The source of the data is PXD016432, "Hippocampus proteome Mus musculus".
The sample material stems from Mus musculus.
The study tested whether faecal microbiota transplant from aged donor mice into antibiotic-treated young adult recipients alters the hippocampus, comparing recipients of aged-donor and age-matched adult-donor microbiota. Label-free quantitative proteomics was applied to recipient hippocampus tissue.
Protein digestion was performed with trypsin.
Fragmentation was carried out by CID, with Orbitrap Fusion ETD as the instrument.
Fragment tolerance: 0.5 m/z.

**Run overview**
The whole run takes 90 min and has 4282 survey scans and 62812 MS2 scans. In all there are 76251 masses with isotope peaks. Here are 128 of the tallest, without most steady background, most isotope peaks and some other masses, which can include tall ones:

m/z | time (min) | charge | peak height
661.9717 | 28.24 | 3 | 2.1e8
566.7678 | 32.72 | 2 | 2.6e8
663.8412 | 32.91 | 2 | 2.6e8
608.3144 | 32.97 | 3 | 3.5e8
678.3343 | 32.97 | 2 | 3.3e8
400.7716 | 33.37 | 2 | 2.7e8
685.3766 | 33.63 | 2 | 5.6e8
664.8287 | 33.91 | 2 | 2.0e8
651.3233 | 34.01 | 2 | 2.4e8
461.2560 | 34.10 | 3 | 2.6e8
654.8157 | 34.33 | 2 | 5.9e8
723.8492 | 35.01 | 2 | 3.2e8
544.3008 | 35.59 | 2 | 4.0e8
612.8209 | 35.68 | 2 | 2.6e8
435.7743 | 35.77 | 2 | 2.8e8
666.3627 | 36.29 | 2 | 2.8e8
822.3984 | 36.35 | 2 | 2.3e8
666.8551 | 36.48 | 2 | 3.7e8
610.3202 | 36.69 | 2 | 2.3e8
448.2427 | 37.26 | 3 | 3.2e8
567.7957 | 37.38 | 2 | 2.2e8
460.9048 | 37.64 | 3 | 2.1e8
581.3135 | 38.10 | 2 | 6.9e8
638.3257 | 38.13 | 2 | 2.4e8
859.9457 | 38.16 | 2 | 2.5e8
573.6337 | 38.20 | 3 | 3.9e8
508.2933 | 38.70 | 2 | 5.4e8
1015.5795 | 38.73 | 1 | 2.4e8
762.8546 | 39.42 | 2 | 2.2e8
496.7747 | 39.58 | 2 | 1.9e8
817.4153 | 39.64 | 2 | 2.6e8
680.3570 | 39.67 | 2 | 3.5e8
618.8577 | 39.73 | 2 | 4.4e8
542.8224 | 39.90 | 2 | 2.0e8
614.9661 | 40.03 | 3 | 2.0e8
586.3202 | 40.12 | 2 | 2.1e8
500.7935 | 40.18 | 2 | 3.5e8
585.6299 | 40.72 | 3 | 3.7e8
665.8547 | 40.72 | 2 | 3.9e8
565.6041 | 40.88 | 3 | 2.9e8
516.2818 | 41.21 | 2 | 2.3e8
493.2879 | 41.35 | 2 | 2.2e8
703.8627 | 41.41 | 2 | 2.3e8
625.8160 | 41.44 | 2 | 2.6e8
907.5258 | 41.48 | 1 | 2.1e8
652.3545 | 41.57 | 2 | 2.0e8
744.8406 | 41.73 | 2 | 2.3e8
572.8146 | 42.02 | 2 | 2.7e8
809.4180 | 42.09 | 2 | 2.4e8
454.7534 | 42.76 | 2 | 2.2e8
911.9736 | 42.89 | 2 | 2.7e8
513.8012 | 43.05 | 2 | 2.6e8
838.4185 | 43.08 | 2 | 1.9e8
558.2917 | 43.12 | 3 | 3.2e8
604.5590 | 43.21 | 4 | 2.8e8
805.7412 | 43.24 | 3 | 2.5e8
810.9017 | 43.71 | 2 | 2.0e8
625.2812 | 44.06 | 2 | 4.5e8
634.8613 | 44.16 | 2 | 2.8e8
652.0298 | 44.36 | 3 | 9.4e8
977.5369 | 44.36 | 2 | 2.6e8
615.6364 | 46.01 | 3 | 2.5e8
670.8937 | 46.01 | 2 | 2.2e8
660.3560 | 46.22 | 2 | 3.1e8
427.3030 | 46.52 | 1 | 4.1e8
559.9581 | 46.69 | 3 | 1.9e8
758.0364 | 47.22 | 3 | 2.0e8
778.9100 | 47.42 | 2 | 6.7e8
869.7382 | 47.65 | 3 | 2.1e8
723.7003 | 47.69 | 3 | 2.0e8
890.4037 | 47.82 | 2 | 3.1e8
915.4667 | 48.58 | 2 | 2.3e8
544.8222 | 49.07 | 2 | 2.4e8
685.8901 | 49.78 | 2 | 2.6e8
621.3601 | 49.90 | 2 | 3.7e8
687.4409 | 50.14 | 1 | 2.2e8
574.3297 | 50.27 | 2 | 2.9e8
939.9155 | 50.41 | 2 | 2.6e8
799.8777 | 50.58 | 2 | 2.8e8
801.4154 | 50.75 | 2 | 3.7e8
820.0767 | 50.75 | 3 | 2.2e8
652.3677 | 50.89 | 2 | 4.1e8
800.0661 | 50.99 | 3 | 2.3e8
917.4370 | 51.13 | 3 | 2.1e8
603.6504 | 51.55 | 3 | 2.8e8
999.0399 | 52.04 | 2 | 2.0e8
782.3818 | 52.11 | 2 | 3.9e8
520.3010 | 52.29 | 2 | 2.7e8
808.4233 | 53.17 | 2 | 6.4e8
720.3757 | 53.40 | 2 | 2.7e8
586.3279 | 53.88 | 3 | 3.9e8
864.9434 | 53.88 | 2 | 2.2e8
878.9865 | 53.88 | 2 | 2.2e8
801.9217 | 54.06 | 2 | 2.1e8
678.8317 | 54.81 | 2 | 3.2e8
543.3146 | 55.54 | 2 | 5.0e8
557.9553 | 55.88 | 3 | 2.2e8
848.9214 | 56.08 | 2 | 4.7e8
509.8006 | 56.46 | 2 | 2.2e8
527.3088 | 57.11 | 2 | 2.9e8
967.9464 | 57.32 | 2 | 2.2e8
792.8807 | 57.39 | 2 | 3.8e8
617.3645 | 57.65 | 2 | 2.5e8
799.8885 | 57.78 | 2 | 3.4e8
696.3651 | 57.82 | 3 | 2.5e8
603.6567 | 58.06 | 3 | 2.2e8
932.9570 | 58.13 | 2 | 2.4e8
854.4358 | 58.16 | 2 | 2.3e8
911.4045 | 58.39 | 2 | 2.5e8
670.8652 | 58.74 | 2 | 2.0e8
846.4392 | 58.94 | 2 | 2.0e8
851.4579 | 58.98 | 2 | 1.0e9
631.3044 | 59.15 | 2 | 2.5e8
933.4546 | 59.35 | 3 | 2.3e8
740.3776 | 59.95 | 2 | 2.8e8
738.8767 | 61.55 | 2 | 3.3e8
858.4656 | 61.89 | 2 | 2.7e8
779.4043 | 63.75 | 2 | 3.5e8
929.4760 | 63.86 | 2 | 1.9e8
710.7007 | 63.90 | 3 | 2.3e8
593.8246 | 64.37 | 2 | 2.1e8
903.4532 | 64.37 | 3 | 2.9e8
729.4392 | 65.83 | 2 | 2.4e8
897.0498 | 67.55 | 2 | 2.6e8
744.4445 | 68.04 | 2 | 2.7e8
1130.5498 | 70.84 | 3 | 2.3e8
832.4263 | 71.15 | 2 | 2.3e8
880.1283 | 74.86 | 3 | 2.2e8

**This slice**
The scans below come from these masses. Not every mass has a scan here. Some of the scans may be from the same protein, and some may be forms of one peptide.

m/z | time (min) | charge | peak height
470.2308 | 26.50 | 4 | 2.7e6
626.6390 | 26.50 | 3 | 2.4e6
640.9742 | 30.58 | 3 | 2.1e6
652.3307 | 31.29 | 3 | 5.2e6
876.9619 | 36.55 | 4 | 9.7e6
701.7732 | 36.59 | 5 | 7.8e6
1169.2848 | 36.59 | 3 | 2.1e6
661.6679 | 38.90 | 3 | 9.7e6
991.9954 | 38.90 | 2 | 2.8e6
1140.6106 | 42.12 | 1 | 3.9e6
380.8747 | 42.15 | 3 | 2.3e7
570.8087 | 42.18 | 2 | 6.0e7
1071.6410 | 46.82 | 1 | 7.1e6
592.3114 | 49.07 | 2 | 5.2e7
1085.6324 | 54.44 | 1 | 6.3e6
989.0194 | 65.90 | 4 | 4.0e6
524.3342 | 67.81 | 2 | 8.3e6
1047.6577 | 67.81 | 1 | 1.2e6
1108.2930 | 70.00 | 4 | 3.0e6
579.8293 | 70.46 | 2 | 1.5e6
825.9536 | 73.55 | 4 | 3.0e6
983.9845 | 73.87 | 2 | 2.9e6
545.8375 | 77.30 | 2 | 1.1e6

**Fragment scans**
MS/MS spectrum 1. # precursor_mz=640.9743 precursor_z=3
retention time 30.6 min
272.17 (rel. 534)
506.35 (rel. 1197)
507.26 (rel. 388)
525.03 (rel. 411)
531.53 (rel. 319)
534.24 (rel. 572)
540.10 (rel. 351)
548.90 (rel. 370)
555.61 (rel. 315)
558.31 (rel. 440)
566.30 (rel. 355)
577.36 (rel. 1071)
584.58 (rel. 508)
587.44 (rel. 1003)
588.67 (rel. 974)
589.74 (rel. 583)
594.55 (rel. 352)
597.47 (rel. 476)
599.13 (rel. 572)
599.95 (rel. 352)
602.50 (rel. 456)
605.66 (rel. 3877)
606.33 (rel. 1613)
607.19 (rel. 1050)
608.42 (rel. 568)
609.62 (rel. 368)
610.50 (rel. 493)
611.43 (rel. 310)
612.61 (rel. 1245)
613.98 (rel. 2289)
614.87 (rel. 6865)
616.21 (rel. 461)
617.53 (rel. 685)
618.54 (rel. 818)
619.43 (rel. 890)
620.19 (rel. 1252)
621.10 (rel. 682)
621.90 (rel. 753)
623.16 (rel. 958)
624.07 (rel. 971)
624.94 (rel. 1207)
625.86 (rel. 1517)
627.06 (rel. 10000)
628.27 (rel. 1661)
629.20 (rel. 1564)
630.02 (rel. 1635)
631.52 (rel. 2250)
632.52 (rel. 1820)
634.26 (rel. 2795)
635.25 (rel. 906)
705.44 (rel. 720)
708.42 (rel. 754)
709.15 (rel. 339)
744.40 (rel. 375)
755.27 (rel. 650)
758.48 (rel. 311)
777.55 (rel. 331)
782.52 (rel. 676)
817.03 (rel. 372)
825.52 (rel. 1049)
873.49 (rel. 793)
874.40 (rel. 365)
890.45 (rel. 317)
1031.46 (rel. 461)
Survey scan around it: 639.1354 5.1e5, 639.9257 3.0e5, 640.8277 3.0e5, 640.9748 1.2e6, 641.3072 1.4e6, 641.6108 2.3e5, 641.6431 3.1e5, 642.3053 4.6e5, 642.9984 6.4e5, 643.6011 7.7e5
Best candidate: [+43.0058]-TRQEWESAGQQAPHPR (30%)
Annotated peaks:
* 272.17 = y2
* 506.35 = y4
* 507.26 = y4 13C
* 558.31 = b4
* 577.36 = y5
* 705.44 = y6
* 708.42 = b12²⁺
* 744.40 = b5
* 825.52 = b14²⁺
* 890.45 = y8
* 1031.46 = b8

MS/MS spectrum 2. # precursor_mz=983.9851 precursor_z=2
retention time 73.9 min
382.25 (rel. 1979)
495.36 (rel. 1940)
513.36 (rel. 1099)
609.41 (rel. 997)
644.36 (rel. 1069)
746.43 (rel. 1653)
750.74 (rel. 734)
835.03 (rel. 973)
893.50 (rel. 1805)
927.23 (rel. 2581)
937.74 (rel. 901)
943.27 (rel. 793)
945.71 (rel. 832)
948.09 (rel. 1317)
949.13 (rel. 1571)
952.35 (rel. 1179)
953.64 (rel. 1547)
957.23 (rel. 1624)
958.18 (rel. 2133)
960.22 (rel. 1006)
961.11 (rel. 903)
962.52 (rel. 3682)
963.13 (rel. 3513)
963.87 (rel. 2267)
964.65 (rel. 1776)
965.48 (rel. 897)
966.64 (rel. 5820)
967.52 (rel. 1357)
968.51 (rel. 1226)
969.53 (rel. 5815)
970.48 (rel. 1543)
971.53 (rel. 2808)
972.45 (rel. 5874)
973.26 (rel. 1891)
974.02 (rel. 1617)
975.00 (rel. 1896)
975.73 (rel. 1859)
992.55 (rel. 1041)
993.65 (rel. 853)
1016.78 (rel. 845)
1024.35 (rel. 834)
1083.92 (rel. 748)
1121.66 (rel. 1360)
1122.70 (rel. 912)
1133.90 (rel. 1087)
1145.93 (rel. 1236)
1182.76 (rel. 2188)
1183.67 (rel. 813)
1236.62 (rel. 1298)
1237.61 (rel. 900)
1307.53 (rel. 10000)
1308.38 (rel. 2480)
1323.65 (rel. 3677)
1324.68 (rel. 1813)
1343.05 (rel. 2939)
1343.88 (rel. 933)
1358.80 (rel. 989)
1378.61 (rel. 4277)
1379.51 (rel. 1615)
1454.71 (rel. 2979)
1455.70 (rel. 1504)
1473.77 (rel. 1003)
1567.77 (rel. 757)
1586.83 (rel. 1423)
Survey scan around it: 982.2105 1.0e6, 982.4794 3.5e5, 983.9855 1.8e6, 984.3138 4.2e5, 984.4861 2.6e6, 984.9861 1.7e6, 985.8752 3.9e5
Best candidate: [+43.0058]-AIATLMSDEVFHDIAYK (70%)
Annotated peaks:
* 382.25 = b4-H2O
* 495.36 = b5-H2O
* 513.36 = b5
* 609.41 = y5
* 644.36 = b6
* 746.43 = y6
* 835.03 = y14²⁺
* 893.50 = y7
* 927.23 = y16²⁺
* 975.00 = p-H2O²⁺
* 992.55 = y8
* 1121.66 = y9
* 1122.70 = y9 13C
* 1236.62 = y10
* 1237.61 = y10 13C
* 1323.65 = y11
* 1324.68 = y11 13C
* 1358.80 = b12
* 1454.71 = y12
* 1473.77 = b13
* 1567.77 = y13
* 1586.83 = b14

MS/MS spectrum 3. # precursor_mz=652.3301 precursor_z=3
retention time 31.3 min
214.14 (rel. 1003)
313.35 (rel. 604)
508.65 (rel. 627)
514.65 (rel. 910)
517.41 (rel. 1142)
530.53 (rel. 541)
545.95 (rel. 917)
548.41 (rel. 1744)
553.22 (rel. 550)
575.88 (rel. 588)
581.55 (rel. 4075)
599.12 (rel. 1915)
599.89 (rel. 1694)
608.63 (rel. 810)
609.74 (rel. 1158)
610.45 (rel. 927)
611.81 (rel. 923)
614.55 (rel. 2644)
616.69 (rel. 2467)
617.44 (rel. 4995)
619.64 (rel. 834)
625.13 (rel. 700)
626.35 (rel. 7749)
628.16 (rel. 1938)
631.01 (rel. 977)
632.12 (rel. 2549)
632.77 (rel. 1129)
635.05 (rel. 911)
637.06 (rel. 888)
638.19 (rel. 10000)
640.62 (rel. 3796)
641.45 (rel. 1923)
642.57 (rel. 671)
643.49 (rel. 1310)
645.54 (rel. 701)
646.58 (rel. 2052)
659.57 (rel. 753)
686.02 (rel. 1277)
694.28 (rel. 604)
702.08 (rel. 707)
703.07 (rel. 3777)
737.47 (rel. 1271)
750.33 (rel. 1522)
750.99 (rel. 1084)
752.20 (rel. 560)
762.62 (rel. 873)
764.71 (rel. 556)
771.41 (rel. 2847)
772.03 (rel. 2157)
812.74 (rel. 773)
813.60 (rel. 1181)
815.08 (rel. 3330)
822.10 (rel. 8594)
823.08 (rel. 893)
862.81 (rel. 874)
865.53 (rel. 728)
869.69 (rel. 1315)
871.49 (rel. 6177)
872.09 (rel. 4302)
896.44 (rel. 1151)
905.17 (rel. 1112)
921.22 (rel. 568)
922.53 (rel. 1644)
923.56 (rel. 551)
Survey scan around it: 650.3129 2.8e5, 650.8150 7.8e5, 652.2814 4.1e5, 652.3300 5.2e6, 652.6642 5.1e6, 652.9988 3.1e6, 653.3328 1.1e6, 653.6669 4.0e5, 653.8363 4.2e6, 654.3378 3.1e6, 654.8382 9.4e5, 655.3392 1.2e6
Best candidate: [+43.0058]-AVVTHSSGNHGQALTYAAK (85%)
Annotated peaks:
* 214.14 = b2
* 313.35 = b3
* 517.41 = b10²⁺
* 530.53 = y10²⁺
* 545.95 = b11²⁺
* 553.22 = y5
* 581.55 = y17³⁺
* 609.74 = b12²⁺
* 614.55 = y18³⁺
* 638.19 = b6
* 645.54 = b13²⁺
* 646.58 = p-H2O³⁺
* 659.57 = y13²⁺
* 702.08 = b14²⁺
* 703.07 = y14²⁺
* 737.47 = y7
* 771.41 = y15²⁺
* 822.10 = y16²⁺
* 865.53 = y8
* 869.69 = b17²⁺
* 871.49 = y17²⁺
* 896.44 = b9
* 905.17 = b18²⁺
* 921.22 = y18²⁺
* 922.53 = y9
* 923.56 = y9 13C

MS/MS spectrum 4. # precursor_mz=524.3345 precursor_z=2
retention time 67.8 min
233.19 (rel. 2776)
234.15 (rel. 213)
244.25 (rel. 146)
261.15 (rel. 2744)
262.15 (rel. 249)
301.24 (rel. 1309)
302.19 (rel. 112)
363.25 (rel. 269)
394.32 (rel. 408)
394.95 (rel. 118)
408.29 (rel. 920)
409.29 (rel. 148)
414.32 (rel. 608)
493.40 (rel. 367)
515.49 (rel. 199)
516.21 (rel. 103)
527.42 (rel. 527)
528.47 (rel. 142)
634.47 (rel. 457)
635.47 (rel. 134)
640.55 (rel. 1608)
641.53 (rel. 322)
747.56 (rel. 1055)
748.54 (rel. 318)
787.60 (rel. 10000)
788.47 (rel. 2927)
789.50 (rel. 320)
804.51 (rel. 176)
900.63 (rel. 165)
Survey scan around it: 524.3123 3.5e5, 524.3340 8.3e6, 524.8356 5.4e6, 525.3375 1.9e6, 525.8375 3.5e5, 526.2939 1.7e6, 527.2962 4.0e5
Best candidate: FLFILLGPK (99%)
Annotated peaks:
* 233.19 = a2
* 244.25 = y2
* 261.15 = b2
* 301.24 = y3
* 394.32 = y7²⁺
* 408.29 = b3
* 409.29 = b3 13C
* 414.32 = y4
* 493.40 = a4
* 527.42 = y5
* 528.47 = y5 13C
* 634.47 = b5
* 635.47 = b5 13C
* 640.55 = y6
* 641.53 = y6 13C
* 747.56 = b6
* 748.54 = b6 13C
* 787.60 = y7
* 788.47 = y7 13C
* 804.51 = b7

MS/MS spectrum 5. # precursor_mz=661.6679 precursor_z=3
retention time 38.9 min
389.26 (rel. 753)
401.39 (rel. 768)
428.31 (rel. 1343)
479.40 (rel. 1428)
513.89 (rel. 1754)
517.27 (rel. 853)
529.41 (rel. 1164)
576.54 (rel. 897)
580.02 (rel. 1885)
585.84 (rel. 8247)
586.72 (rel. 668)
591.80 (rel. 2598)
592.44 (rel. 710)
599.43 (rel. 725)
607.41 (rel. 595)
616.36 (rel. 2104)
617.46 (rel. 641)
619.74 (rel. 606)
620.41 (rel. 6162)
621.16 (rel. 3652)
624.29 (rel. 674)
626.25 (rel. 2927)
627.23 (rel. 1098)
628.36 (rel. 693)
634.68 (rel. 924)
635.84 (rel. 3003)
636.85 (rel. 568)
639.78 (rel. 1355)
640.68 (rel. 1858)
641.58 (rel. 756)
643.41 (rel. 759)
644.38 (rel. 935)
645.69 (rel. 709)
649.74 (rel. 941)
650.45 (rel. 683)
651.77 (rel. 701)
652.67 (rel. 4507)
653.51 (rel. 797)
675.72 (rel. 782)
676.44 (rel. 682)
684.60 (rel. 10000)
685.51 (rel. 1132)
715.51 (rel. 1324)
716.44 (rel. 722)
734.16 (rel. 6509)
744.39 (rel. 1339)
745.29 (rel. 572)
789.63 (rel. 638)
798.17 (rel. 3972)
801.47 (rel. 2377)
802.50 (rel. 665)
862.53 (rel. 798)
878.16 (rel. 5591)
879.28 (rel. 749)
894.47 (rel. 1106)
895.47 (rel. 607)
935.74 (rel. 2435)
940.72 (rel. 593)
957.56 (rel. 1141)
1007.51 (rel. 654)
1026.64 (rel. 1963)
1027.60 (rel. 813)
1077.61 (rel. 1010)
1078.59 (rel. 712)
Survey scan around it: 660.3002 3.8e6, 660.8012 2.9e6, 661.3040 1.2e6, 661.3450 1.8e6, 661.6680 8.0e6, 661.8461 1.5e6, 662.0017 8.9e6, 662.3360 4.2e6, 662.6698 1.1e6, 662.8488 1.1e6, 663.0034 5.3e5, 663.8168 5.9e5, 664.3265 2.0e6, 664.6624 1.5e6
Best candidate: LDC[+57.0215]QVQGRPQPEITWR (99%)
Annotated peaks:
* 389.26 = b3
* 479.40 = b8²⁺
* 513.89 = y8²⁺
* 517.27 = b4
* 585.84 = y14³⁺
* 591.80 = b10²⁺ or y9²⁺
* 616.36 = b5
* 617.46 = b5 13C
* 620.41 = y10²⁺
* 640.68 = b11²⁺
* 684.60 = y11²⁺
* 734.16 = y12²⁺
* 744.39 = b6
* 745.29 = b6 13C
* 798.17 = y13²⁺
* 801.47 = y6 or b7
* 878.16 = y14²⁺
* 935.74 = y15²⁺
* 957.56 = b8
* 1026.64 = y8
* 1027.60 = y8 13C

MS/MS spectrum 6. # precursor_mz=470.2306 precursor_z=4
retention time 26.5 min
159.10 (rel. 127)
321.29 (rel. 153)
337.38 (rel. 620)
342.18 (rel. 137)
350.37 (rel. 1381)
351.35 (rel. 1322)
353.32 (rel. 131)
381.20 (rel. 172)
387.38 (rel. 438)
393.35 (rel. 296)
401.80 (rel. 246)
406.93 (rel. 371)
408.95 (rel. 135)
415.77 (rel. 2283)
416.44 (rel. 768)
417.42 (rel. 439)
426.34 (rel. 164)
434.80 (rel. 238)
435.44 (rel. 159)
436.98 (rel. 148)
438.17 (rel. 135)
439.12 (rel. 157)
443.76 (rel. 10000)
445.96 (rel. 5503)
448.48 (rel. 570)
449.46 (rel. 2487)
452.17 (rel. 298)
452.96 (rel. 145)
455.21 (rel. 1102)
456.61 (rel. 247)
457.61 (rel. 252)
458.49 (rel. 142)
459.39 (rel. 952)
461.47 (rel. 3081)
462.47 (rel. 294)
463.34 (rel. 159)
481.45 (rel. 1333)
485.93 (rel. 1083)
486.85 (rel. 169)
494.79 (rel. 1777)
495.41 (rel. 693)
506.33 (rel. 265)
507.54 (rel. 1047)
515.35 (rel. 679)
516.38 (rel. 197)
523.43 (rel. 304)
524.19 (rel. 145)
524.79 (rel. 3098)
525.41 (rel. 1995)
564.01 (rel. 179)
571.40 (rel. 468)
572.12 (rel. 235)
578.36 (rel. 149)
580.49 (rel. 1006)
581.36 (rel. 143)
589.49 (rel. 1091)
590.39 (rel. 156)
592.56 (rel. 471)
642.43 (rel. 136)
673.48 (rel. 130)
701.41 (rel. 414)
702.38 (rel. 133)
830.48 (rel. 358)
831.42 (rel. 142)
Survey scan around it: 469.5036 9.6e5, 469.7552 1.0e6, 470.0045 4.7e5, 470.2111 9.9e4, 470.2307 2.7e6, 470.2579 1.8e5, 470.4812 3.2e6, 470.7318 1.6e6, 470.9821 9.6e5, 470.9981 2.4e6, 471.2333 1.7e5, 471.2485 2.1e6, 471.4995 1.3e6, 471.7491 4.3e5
Best candidate: TRQEWESAGQQAPHPR (99%)
Annotated peaks:
* 350.37 = y10³⁺
* 393.35 = y11³⁺
* 415.77 = b6²⁺
* 445.96 = y8²⁺
* 455.21 = y12³⁺
* 459.39 = b7²⁺
* 481.45 = y9²⁺
* 485.93 = b8-H2O²⁺
* 494.79 = b8²⁺
* 506.33 = y4
* 515.35 = b4
* 516.38 = b4 13C
* 523.43 = b9²⁺
* 524.79 = y10²⁺
* 580.49 = y11-H2O²⁺
* 589.49 = y11²⁺
* 701.41 = b5
* 702.38 = b5 13C
* 830.48 = b6
* 831.42 = b6 13C

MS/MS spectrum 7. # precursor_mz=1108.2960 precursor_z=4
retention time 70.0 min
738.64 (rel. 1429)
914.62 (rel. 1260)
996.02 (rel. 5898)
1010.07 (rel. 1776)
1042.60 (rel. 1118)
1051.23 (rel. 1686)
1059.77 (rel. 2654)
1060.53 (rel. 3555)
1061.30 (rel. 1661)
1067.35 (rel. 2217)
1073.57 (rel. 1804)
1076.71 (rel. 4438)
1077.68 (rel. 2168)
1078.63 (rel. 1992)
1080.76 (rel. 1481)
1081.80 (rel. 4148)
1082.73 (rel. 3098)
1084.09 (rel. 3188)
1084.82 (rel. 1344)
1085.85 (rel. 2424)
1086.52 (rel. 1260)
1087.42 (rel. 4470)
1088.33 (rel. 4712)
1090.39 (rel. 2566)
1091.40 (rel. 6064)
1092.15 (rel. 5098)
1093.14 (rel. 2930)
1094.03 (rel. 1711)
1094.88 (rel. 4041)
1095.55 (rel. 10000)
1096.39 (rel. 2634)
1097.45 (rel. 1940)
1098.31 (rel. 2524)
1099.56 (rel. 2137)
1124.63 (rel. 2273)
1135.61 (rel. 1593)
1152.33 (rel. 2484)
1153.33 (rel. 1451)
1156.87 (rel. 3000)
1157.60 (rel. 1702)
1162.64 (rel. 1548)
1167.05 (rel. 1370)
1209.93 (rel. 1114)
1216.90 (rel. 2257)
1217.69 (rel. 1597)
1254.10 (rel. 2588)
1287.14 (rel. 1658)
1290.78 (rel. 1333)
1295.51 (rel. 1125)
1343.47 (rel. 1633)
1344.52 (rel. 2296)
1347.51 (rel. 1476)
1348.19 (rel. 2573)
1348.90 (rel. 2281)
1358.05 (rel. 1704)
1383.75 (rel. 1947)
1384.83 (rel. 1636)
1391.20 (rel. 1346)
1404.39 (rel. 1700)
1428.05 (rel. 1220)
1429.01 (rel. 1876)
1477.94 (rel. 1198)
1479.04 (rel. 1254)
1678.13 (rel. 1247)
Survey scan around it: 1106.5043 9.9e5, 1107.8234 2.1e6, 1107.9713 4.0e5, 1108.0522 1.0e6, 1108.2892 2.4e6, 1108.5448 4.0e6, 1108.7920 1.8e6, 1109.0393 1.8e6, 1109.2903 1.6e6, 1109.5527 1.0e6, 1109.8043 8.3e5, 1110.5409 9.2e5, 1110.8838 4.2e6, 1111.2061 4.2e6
Best candidate: VLTC[+57.0215]TDLEQGPNFFLDFENAQPTESEKEIYNQVNVVLK via the M+1 peak (40%); or VLTC[+57.0215]TDLEQGPNFFLDFENAQPTESEKEIYNQVN[+0.9840]VVLK (20%); or VLTC[+57.0215]TDLEQGPNFFLDFENAQPTESEKEIYN[+0.9840]QVNVVLK (15%); or VLTC[+57.0215]TDLEQGPNFFLDFENAQPTESEKEIYNQ[+0.9840]VNVVLK (10%)
Annotated peaks under the best match:
* 1060.53 = b9
* 1076.71 = y9
* 1077.68 = y9 13C
* 1095.55 = y19²⁺
* 1099.56 = b10-H2O
* 1152.33 = y20²⁺
* 1156.87 = b20²⁺
* 1209.93 = y31³⁺
* 1216.90 = y21²⁺
* 1404.39 = y24²⁺
* 1477.94 = y25²⁺

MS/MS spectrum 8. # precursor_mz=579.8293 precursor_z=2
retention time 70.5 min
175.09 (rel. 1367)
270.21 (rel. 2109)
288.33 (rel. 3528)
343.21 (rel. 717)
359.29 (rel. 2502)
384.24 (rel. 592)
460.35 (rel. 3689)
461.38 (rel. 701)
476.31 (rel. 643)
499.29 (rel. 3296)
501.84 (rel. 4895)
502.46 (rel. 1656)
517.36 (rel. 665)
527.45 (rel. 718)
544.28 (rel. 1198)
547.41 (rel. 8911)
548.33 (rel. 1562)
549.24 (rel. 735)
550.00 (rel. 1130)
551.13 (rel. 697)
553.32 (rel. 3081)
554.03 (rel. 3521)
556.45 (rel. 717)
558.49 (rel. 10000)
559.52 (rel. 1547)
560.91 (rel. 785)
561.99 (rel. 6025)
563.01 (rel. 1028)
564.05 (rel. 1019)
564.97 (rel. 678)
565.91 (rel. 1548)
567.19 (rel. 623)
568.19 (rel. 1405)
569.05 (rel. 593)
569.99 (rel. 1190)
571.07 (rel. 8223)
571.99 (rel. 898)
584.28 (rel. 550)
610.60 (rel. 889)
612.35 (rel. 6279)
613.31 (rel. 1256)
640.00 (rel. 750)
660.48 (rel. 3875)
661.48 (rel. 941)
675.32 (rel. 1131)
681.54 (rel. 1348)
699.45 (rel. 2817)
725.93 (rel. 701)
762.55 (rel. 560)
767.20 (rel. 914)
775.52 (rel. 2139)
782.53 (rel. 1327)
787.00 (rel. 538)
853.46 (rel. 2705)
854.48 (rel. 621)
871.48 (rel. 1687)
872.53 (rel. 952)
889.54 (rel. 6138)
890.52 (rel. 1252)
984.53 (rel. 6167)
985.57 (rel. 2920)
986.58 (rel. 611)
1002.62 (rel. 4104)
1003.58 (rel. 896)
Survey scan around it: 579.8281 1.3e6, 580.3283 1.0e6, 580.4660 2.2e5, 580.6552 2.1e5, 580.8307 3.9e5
Best candidate: [+43.0058]-LLNDISTALR (90%)
Annotated peaks:
* 175.09 = y1
* 270.21 = b2
* 288.33 = y2
* 359.29 = y3
* 384.24 = b3
* 460.35 = y4
* 461.38 = y4 13C
* 499.29 = b4
* 501.84 = y9²⁺
* 547.41 = y5
* 548.33 = y5 13C
* 571.07 = p-H2O²⁺
* 612.35 = b5
* 613.31 = b5 13C
* 660.48 = y6
* 661.48 = y6 13C
* 699.45 = b6
* 775.52 = y7
* 782.53 = b7-H2O
* 853.46 = b8-H2O
* 871.48 = b8
* 889.54 = y8
* 890.52 = y8 13C
* 984.53 = b9
* 1002.62 = y9
* 1003.58 = y9 13C

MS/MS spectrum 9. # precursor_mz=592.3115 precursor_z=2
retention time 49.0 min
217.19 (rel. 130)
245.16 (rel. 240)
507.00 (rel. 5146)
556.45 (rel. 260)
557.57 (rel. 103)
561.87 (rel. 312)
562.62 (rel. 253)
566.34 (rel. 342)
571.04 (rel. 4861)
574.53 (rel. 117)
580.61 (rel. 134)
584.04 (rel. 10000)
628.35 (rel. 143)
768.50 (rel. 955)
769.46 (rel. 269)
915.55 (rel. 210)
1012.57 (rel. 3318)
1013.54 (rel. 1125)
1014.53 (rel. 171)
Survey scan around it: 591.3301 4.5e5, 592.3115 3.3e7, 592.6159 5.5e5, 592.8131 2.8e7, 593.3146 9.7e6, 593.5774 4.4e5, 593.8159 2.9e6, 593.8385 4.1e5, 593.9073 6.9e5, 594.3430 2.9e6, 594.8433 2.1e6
Best candidate: [+43.0058]-KPFPDFVYK (70%); or K[+43.0058]PFPDFVYK (20%)
Annotated peaks under the best match:
* 507.00 = y8²⁺
* 556.45 = y4
* 557.57 = y4 13C
* 628.35 = b5
* 768.50 = y6
* 769.46 = y6 13C
* 915.55 = y7
* 1012.57 = y8
* 1013.54 = y8 13C

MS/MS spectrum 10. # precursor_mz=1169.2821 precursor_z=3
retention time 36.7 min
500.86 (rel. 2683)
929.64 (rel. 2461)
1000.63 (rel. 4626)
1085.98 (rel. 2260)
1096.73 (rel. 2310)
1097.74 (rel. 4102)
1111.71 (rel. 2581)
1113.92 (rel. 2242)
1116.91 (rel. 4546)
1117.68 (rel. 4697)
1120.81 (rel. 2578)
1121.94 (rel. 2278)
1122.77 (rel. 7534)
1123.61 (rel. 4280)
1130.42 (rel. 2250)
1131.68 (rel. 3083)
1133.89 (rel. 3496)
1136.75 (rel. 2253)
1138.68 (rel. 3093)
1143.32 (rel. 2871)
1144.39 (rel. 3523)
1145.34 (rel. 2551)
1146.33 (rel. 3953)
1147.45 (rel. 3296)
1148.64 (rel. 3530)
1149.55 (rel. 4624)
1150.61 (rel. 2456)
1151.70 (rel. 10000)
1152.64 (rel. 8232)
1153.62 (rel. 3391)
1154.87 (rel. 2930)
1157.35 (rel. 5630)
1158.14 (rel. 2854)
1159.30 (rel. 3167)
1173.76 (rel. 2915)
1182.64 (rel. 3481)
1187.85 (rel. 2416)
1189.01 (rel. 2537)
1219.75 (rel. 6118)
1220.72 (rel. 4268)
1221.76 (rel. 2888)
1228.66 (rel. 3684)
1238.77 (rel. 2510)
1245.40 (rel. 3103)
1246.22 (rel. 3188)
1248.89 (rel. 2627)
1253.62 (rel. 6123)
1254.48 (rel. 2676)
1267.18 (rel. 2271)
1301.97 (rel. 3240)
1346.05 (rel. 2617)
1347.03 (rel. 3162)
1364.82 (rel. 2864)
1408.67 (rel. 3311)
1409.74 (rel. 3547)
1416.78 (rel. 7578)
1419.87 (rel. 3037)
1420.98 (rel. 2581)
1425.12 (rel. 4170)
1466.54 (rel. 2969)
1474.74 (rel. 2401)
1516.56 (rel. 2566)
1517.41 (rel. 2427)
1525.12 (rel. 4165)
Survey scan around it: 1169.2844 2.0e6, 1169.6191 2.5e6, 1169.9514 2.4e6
Best candidate: SQQLTVSAAQKPRPSSGNLLQ[+0.9840]SPEPSYGPARPR (35%); or SQQLTVSAAQ[+0.9840]KPRPSSGNLLQSPEPSYGPARPR (15%); or SQQLTVSAAQKPRPSSGN[+0.9840]LLQSPEPSYGPARPR (15%); or SQQLTVSAAQKPRPSSGNLLQSPEPSYGPARPR via the M+1 peak (5%)
Annotated peaks under the best match:
* 500.86 = y9²⁺
* 1000.63 = y9
* 1111.71 = y10-H2O or b32³⁺
* 1133.89 = y21²⁺
* 1173.76 = y22-H2O²⁺
* 1182.64 = y22²⁺
* 1189.01 = b23²⁺
* 1253.62 = b24²⁺
* 1346.05 = b26²⁺ or y25²⁺
* 1425.12 = y27²⁺
* 1474.74 = y28²⁺ or b14-H2O
* 1525.12 = y29²⁺

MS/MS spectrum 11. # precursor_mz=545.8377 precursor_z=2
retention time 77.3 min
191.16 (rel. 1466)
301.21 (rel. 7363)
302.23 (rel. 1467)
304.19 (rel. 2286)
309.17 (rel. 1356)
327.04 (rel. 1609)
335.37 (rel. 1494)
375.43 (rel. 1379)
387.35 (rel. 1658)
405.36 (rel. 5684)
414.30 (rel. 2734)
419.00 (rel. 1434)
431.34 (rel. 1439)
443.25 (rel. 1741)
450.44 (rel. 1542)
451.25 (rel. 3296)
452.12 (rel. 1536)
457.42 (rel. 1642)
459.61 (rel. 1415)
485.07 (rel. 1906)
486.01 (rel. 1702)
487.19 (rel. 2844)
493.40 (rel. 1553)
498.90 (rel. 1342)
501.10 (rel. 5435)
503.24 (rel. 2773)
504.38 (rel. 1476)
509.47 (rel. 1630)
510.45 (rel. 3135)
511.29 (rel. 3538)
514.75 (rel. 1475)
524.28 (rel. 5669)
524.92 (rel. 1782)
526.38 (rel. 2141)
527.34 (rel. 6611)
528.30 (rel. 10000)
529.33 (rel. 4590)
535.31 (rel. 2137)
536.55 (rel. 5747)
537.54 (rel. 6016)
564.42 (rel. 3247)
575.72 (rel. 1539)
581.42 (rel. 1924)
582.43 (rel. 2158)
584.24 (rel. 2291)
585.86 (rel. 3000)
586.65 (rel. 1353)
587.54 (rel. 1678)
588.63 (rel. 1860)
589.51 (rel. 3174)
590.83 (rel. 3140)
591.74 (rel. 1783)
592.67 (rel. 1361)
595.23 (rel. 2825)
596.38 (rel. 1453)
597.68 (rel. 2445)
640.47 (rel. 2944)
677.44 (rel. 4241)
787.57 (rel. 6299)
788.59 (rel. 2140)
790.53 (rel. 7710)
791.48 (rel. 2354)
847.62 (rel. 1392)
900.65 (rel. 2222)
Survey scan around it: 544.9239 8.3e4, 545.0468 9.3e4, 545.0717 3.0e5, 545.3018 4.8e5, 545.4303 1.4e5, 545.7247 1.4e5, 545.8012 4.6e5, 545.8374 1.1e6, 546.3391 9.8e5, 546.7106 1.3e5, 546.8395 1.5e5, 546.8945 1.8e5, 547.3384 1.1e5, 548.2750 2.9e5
Against scan 4, this peptide measures about 43.01 Da heavier. The peaks in common include that scan's y3, y4, y5, y6 and y7. Moved by the same mass: scan 4's b2 to 304.19, b3 to 451.25, b5 to 677.44, b6 to 790.53, b7 to 847.62.
Best candidate: [+43.0058]-FLFILLGPK (90%)
Annotated peaks:
* 191.16 = b1
* 301.21 = y3
* 304.19 = b2
* 414.30 = y4
* 451.25 = b3
* 527.34 = y5
* 564.42 = b4
* 640.47 = y6
* 677.44 = b5
* 787.57 = y7
* 788.59 = y7 13C
* 790.53 = b6
* 791.48 = b6 13C
* 847.62 = b7
* 900.65 = y8

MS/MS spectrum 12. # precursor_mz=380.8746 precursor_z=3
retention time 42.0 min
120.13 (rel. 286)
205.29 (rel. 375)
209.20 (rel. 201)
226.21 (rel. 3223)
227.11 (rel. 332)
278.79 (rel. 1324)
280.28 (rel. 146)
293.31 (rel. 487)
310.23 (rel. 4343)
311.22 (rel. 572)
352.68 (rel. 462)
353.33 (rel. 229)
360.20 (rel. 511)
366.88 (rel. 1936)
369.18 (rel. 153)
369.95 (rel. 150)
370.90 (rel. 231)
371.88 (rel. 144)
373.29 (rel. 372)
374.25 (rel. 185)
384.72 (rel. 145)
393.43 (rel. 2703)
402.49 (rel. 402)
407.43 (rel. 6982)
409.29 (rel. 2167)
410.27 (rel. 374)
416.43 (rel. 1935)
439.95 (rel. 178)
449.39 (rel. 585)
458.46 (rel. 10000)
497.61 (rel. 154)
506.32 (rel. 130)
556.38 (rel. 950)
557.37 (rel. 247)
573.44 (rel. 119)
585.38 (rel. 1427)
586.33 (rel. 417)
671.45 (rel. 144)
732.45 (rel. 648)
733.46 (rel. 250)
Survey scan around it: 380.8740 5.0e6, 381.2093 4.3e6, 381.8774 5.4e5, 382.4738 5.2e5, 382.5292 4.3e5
Best candidate: KPFPDFVYK (98%)
Annotated peaks:
* 120.13 = F immonium
* 205.29 = y3²⁺
* 209.20 = b2-NH3
* 226.21 = b2
* 278.79 = y4²⁺
* 310.23 = y2
* 366.88 = b6²⁺
* 373.29 = b3
* 407.43 = b7-H2O²⁺
* 409.29 = y3
* 410.27 = y3 13C
* 416.43 = b7²⁺
* 449.39 = y7-H2O²⁺
* 458.46 = y7²⁺
* 556.38 = y4
* 557.37 = y4 13C
* 585.38 = b5
* 586.33 = b5 13C
* 671.45 = y5
* 732.45 = b6
* 733.46 = b6 13C

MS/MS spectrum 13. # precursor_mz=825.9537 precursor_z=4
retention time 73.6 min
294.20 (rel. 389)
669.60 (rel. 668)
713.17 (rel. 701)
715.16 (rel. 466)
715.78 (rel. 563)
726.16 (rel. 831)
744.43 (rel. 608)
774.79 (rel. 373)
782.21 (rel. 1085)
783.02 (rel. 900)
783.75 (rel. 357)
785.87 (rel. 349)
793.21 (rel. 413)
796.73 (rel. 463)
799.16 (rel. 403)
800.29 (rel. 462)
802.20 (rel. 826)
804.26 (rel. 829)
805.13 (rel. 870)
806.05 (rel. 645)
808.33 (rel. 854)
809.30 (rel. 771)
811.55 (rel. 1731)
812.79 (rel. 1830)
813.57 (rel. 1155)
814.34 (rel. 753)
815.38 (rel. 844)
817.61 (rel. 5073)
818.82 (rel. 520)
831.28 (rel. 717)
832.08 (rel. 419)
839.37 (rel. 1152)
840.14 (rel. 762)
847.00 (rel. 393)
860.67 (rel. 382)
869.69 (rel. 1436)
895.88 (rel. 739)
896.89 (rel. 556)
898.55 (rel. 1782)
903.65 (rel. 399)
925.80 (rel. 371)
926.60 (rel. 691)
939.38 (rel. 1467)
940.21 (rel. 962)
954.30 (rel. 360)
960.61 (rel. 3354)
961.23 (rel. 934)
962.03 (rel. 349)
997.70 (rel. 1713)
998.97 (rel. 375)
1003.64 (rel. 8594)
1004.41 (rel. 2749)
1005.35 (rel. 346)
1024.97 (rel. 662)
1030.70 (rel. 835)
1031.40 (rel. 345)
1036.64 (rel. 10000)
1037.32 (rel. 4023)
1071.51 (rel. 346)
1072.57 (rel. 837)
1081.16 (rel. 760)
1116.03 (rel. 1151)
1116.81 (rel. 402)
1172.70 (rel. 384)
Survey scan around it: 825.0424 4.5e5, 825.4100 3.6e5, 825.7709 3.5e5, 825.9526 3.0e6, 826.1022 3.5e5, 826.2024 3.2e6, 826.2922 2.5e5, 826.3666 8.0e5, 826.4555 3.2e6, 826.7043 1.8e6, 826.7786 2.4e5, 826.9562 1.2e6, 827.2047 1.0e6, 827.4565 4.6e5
Best candidate: GHVEWSDFLSHESLLLLLQLRPQNSLLR (99%)
Annotated peaks:
* 294.20 = b3
* 726.16 = y12²⁺
* 811.55 = b7
* 812.79 = b14²⁺
* 839.37 = y14²⁺
* 869.69 = b15²⁺
* 898.55 = y23³⁺
* 939.38 = y16²⁺
* 960.61 = y24³⁺
* 1003.64 = y17²⁺
* 1036.64 = y26³⁺
* 1071.51 = b9
* 1072.57 = y18²⁺
* 1116.03 = y19²⁺

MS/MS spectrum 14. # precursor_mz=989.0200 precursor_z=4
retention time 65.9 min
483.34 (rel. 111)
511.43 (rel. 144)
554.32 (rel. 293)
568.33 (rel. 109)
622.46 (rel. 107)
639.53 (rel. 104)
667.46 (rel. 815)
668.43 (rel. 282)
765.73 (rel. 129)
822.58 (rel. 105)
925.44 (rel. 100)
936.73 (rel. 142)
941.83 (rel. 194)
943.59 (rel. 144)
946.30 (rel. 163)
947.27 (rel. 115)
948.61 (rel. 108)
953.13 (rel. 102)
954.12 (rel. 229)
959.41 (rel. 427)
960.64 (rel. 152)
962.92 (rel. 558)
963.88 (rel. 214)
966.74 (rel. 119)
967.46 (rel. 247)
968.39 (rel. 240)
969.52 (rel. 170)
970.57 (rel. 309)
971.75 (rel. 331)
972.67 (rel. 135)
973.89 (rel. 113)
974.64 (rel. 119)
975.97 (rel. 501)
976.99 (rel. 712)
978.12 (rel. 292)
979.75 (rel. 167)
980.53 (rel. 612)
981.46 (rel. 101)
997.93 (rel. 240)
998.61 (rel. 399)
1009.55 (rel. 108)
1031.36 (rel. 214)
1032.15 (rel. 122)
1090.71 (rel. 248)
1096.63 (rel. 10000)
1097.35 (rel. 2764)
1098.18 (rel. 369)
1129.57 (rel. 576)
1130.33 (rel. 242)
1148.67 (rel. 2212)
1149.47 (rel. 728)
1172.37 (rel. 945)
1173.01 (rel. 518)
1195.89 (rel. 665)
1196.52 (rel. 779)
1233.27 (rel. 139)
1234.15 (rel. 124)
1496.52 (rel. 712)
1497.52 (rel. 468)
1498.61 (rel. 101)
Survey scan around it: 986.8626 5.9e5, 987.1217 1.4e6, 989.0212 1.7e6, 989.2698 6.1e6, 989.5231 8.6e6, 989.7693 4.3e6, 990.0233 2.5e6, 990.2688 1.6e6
Best candidate: AIAIAAGVPVVPGTDSPISSLHEAHEFSNTYGFPIIFK (25%); or GKRPSRIYGQAM[+15.9949]ALINGSLYVFGGTTGYIYSTDLHK via the M+2 peak (20%); or GKRPSRIYGQAM[+15.9949]ALIN[+0.9840]GSLYVFGGTTGYIYSTDLHK via the M+1 peak (10%)
Annotated peaks under the best match:
* 667.46 = b8
* 668.43 = b8 13C
* 967.46 = y8-NH3
* 997.93 = y27³⁺
* 1096.63 = y30³⁺
* 1148.67 = y32³⁺
* 1172.37 = y33³⁺
* 1496.52 = y27²⁺

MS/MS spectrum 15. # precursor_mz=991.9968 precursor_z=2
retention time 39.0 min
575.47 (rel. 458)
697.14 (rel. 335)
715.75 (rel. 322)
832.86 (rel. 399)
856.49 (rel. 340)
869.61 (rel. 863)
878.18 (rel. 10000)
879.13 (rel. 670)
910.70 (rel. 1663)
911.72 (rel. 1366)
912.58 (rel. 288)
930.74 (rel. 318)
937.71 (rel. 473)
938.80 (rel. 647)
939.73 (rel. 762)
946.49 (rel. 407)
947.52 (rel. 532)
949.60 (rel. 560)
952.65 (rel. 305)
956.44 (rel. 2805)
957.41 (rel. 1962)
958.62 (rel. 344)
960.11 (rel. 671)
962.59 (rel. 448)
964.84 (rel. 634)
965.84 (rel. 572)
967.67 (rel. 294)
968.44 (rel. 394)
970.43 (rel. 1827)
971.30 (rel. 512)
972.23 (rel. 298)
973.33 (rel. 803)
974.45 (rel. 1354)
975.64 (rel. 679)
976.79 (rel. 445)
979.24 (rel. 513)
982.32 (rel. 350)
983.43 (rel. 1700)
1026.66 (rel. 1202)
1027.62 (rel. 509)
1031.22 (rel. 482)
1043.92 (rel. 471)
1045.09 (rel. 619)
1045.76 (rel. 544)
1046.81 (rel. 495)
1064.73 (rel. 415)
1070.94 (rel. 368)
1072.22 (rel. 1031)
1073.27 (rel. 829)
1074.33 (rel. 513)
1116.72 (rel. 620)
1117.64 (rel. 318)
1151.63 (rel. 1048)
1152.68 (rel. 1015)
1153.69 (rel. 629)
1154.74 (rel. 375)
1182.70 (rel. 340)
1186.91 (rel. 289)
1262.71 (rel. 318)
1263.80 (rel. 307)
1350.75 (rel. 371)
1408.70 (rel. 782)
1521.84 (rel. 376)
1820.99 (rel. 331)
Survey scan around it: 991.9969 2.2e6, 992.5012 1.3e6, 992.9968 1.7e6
Best candidate: LDC[+57.0215]QVQGRPQPEITWR (90%)
Annotated peaks:
* 575.47 = y4
* 878.18 = y14²⁺
* 1026.66 = y8
* 1027.62 = y8 13C
* 1262.71 = b11-NH3
* 1263.80 = b11-NH3 13C
* 1350.75 = y11-NH3
* 1408.70 = b12
* 1521.84 = b13

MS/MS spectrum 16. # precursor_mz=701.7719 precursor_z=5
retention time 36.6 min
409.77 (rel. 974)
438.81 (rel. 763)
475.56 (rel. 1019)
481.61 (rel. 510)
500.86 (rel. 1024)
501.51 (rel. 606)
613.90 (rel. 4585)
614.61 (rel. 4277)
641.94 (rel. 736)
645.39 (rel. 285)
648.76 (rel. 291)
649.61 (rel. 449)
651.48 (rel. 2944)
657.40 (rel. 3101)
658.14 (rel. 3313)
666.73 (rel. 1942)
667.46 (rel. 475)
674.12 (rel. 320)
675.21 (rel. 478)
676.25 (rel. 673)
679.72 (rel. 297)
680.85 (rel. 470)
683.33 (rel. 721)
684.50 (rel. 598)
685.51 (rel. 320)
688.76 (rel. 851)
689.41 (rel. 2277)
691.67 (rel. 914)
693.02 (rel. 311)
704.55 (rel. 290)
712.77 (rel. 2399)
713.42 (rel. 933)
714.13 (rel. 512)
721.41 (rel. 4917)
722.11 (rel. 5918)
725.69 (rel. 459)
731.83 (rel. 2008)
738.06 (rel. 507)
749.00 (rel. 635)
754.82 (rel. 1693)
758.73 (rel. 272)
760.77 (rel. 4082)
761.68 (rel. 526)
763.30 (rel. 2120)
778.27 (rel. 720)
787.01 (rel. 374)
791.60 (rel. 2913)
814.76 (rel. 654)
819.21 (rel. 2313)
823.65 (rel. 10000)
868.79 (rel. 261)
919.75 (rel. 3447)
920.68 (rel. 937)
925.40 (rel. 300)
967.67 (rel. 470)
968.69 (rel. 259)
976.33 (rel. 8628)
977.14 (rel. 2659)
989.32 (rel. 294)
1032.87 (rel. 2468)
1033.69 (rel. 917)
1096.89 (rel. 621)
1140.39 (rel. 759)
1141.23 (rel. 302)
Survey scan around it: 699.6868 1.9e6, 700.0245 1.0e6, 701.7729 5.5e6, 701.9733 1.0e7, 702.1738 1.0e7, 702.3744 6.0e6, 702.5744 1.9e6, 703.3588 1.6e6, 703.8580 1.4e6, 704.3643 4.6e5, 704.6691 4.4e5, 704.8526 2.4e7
Best candidate: SQQLTVSAAQKPRPSSGNLLQSPEPSYGPARPR (90%)
Annotated peaks:
* 500.86 = y9²⁺
* 613.90 = y17³⁺ or y11²⁺
* 657.40 = b6
* 688.76 = b20³⁺
* 721.41 = y13²⁺
* 760.77 = b22³⁺
* 919.75 = b18²⁺
* 976.33 = b19²⁺
* 1032.87 = b20²⁺

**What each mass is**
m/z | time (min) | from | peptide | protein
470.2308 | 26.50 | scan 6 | TRQEWESAGQQAPHPR | Dbnl
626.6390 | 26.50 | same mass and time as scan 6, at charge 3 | TRQEWESAGQQAPHPR | Dbnl
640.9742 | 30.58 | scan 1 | [+43.0058]-TRQEWESAGQQAPHPR (only a guess) | Dbnl, if the peptide is right
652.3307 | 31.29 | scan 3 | [+43.0058]-AVVTHSSGNHGQALTYAAK | Srr
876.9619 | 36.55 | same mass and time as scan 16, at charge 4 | SQQLTVSAAQKPRPSSGNLLQSPEPSYGPARPR | Syngap1
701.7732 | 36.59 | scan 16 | SQQLTVSAAQKPRPSSGNLLQSPEPSYGPARPR | Syngap1
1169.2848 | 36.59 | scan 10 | SQQLTVSAAQKPRPSSGNLLQ[+0.9840]SPEPSYGPARPR (only a guess) | Syngap1, if the peptide is right
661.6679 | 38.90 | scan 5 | LDC[+57.0215]QVQGRPQPEITWR | L1cam
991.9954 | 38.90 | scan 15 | LDC[+57.0215]QVQGRPQPEITWR | L1cam
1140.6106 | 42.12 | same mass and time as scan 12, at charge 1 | KPFPDFVYK | Dpysl2
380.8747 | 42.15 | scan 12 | KPFPDFVYK | Dpysl2
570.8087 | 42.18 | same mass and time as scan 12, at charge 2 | KPFPDFVYK | Dpysl2
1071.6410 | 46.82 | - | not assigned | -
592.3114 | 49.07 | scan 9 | [+43.0058]-KPFPDFVYK (site uncertain) | Dpysl2
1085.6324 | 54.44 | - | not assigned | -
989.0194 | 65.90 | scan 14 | AIAIAAGVPVVPGTDSPISSLHEAHEFSNTYGFPIIFK (only a guess) | a variant or close relative of Pc, if the peptide is right
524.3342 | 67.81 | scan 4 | FLFILLGPK | Slc4a4
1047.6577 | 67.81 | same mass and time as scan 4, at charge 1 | FLFILLGPK | Slc4a4
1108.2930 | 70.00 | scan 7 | VLTC[+57.0215]TDLEQGPNFFLDFENAQPTESEKEIYNQVNVVLK via the M+1 peak (only a guess) | Cyrib, if the peptide is right
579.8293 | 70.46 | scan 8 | [+43.0058]-LLNDISTALR | Syngap1
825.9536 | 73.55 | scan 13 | GHVEWSDFLSHESLLLLLQLRPQNSLLR | Phf24
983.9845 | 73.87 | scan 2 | [+43.0058]-AIATLMSDEVFHDIAYK (uncertain) | Slc4a4, if the peptide is right
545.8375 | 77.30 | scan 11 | [+43.0058]-FLFILLGPK | Slc4a4

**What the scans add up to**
- Scans 8 and 16: 2 peptides of Ras/Rap GTPase-activating protein SynGAP (Syngap1, F6SEU4). These scans cover residues 717-726 and 1070-1102 of its 1340 residues. Scan 10 may belong here too.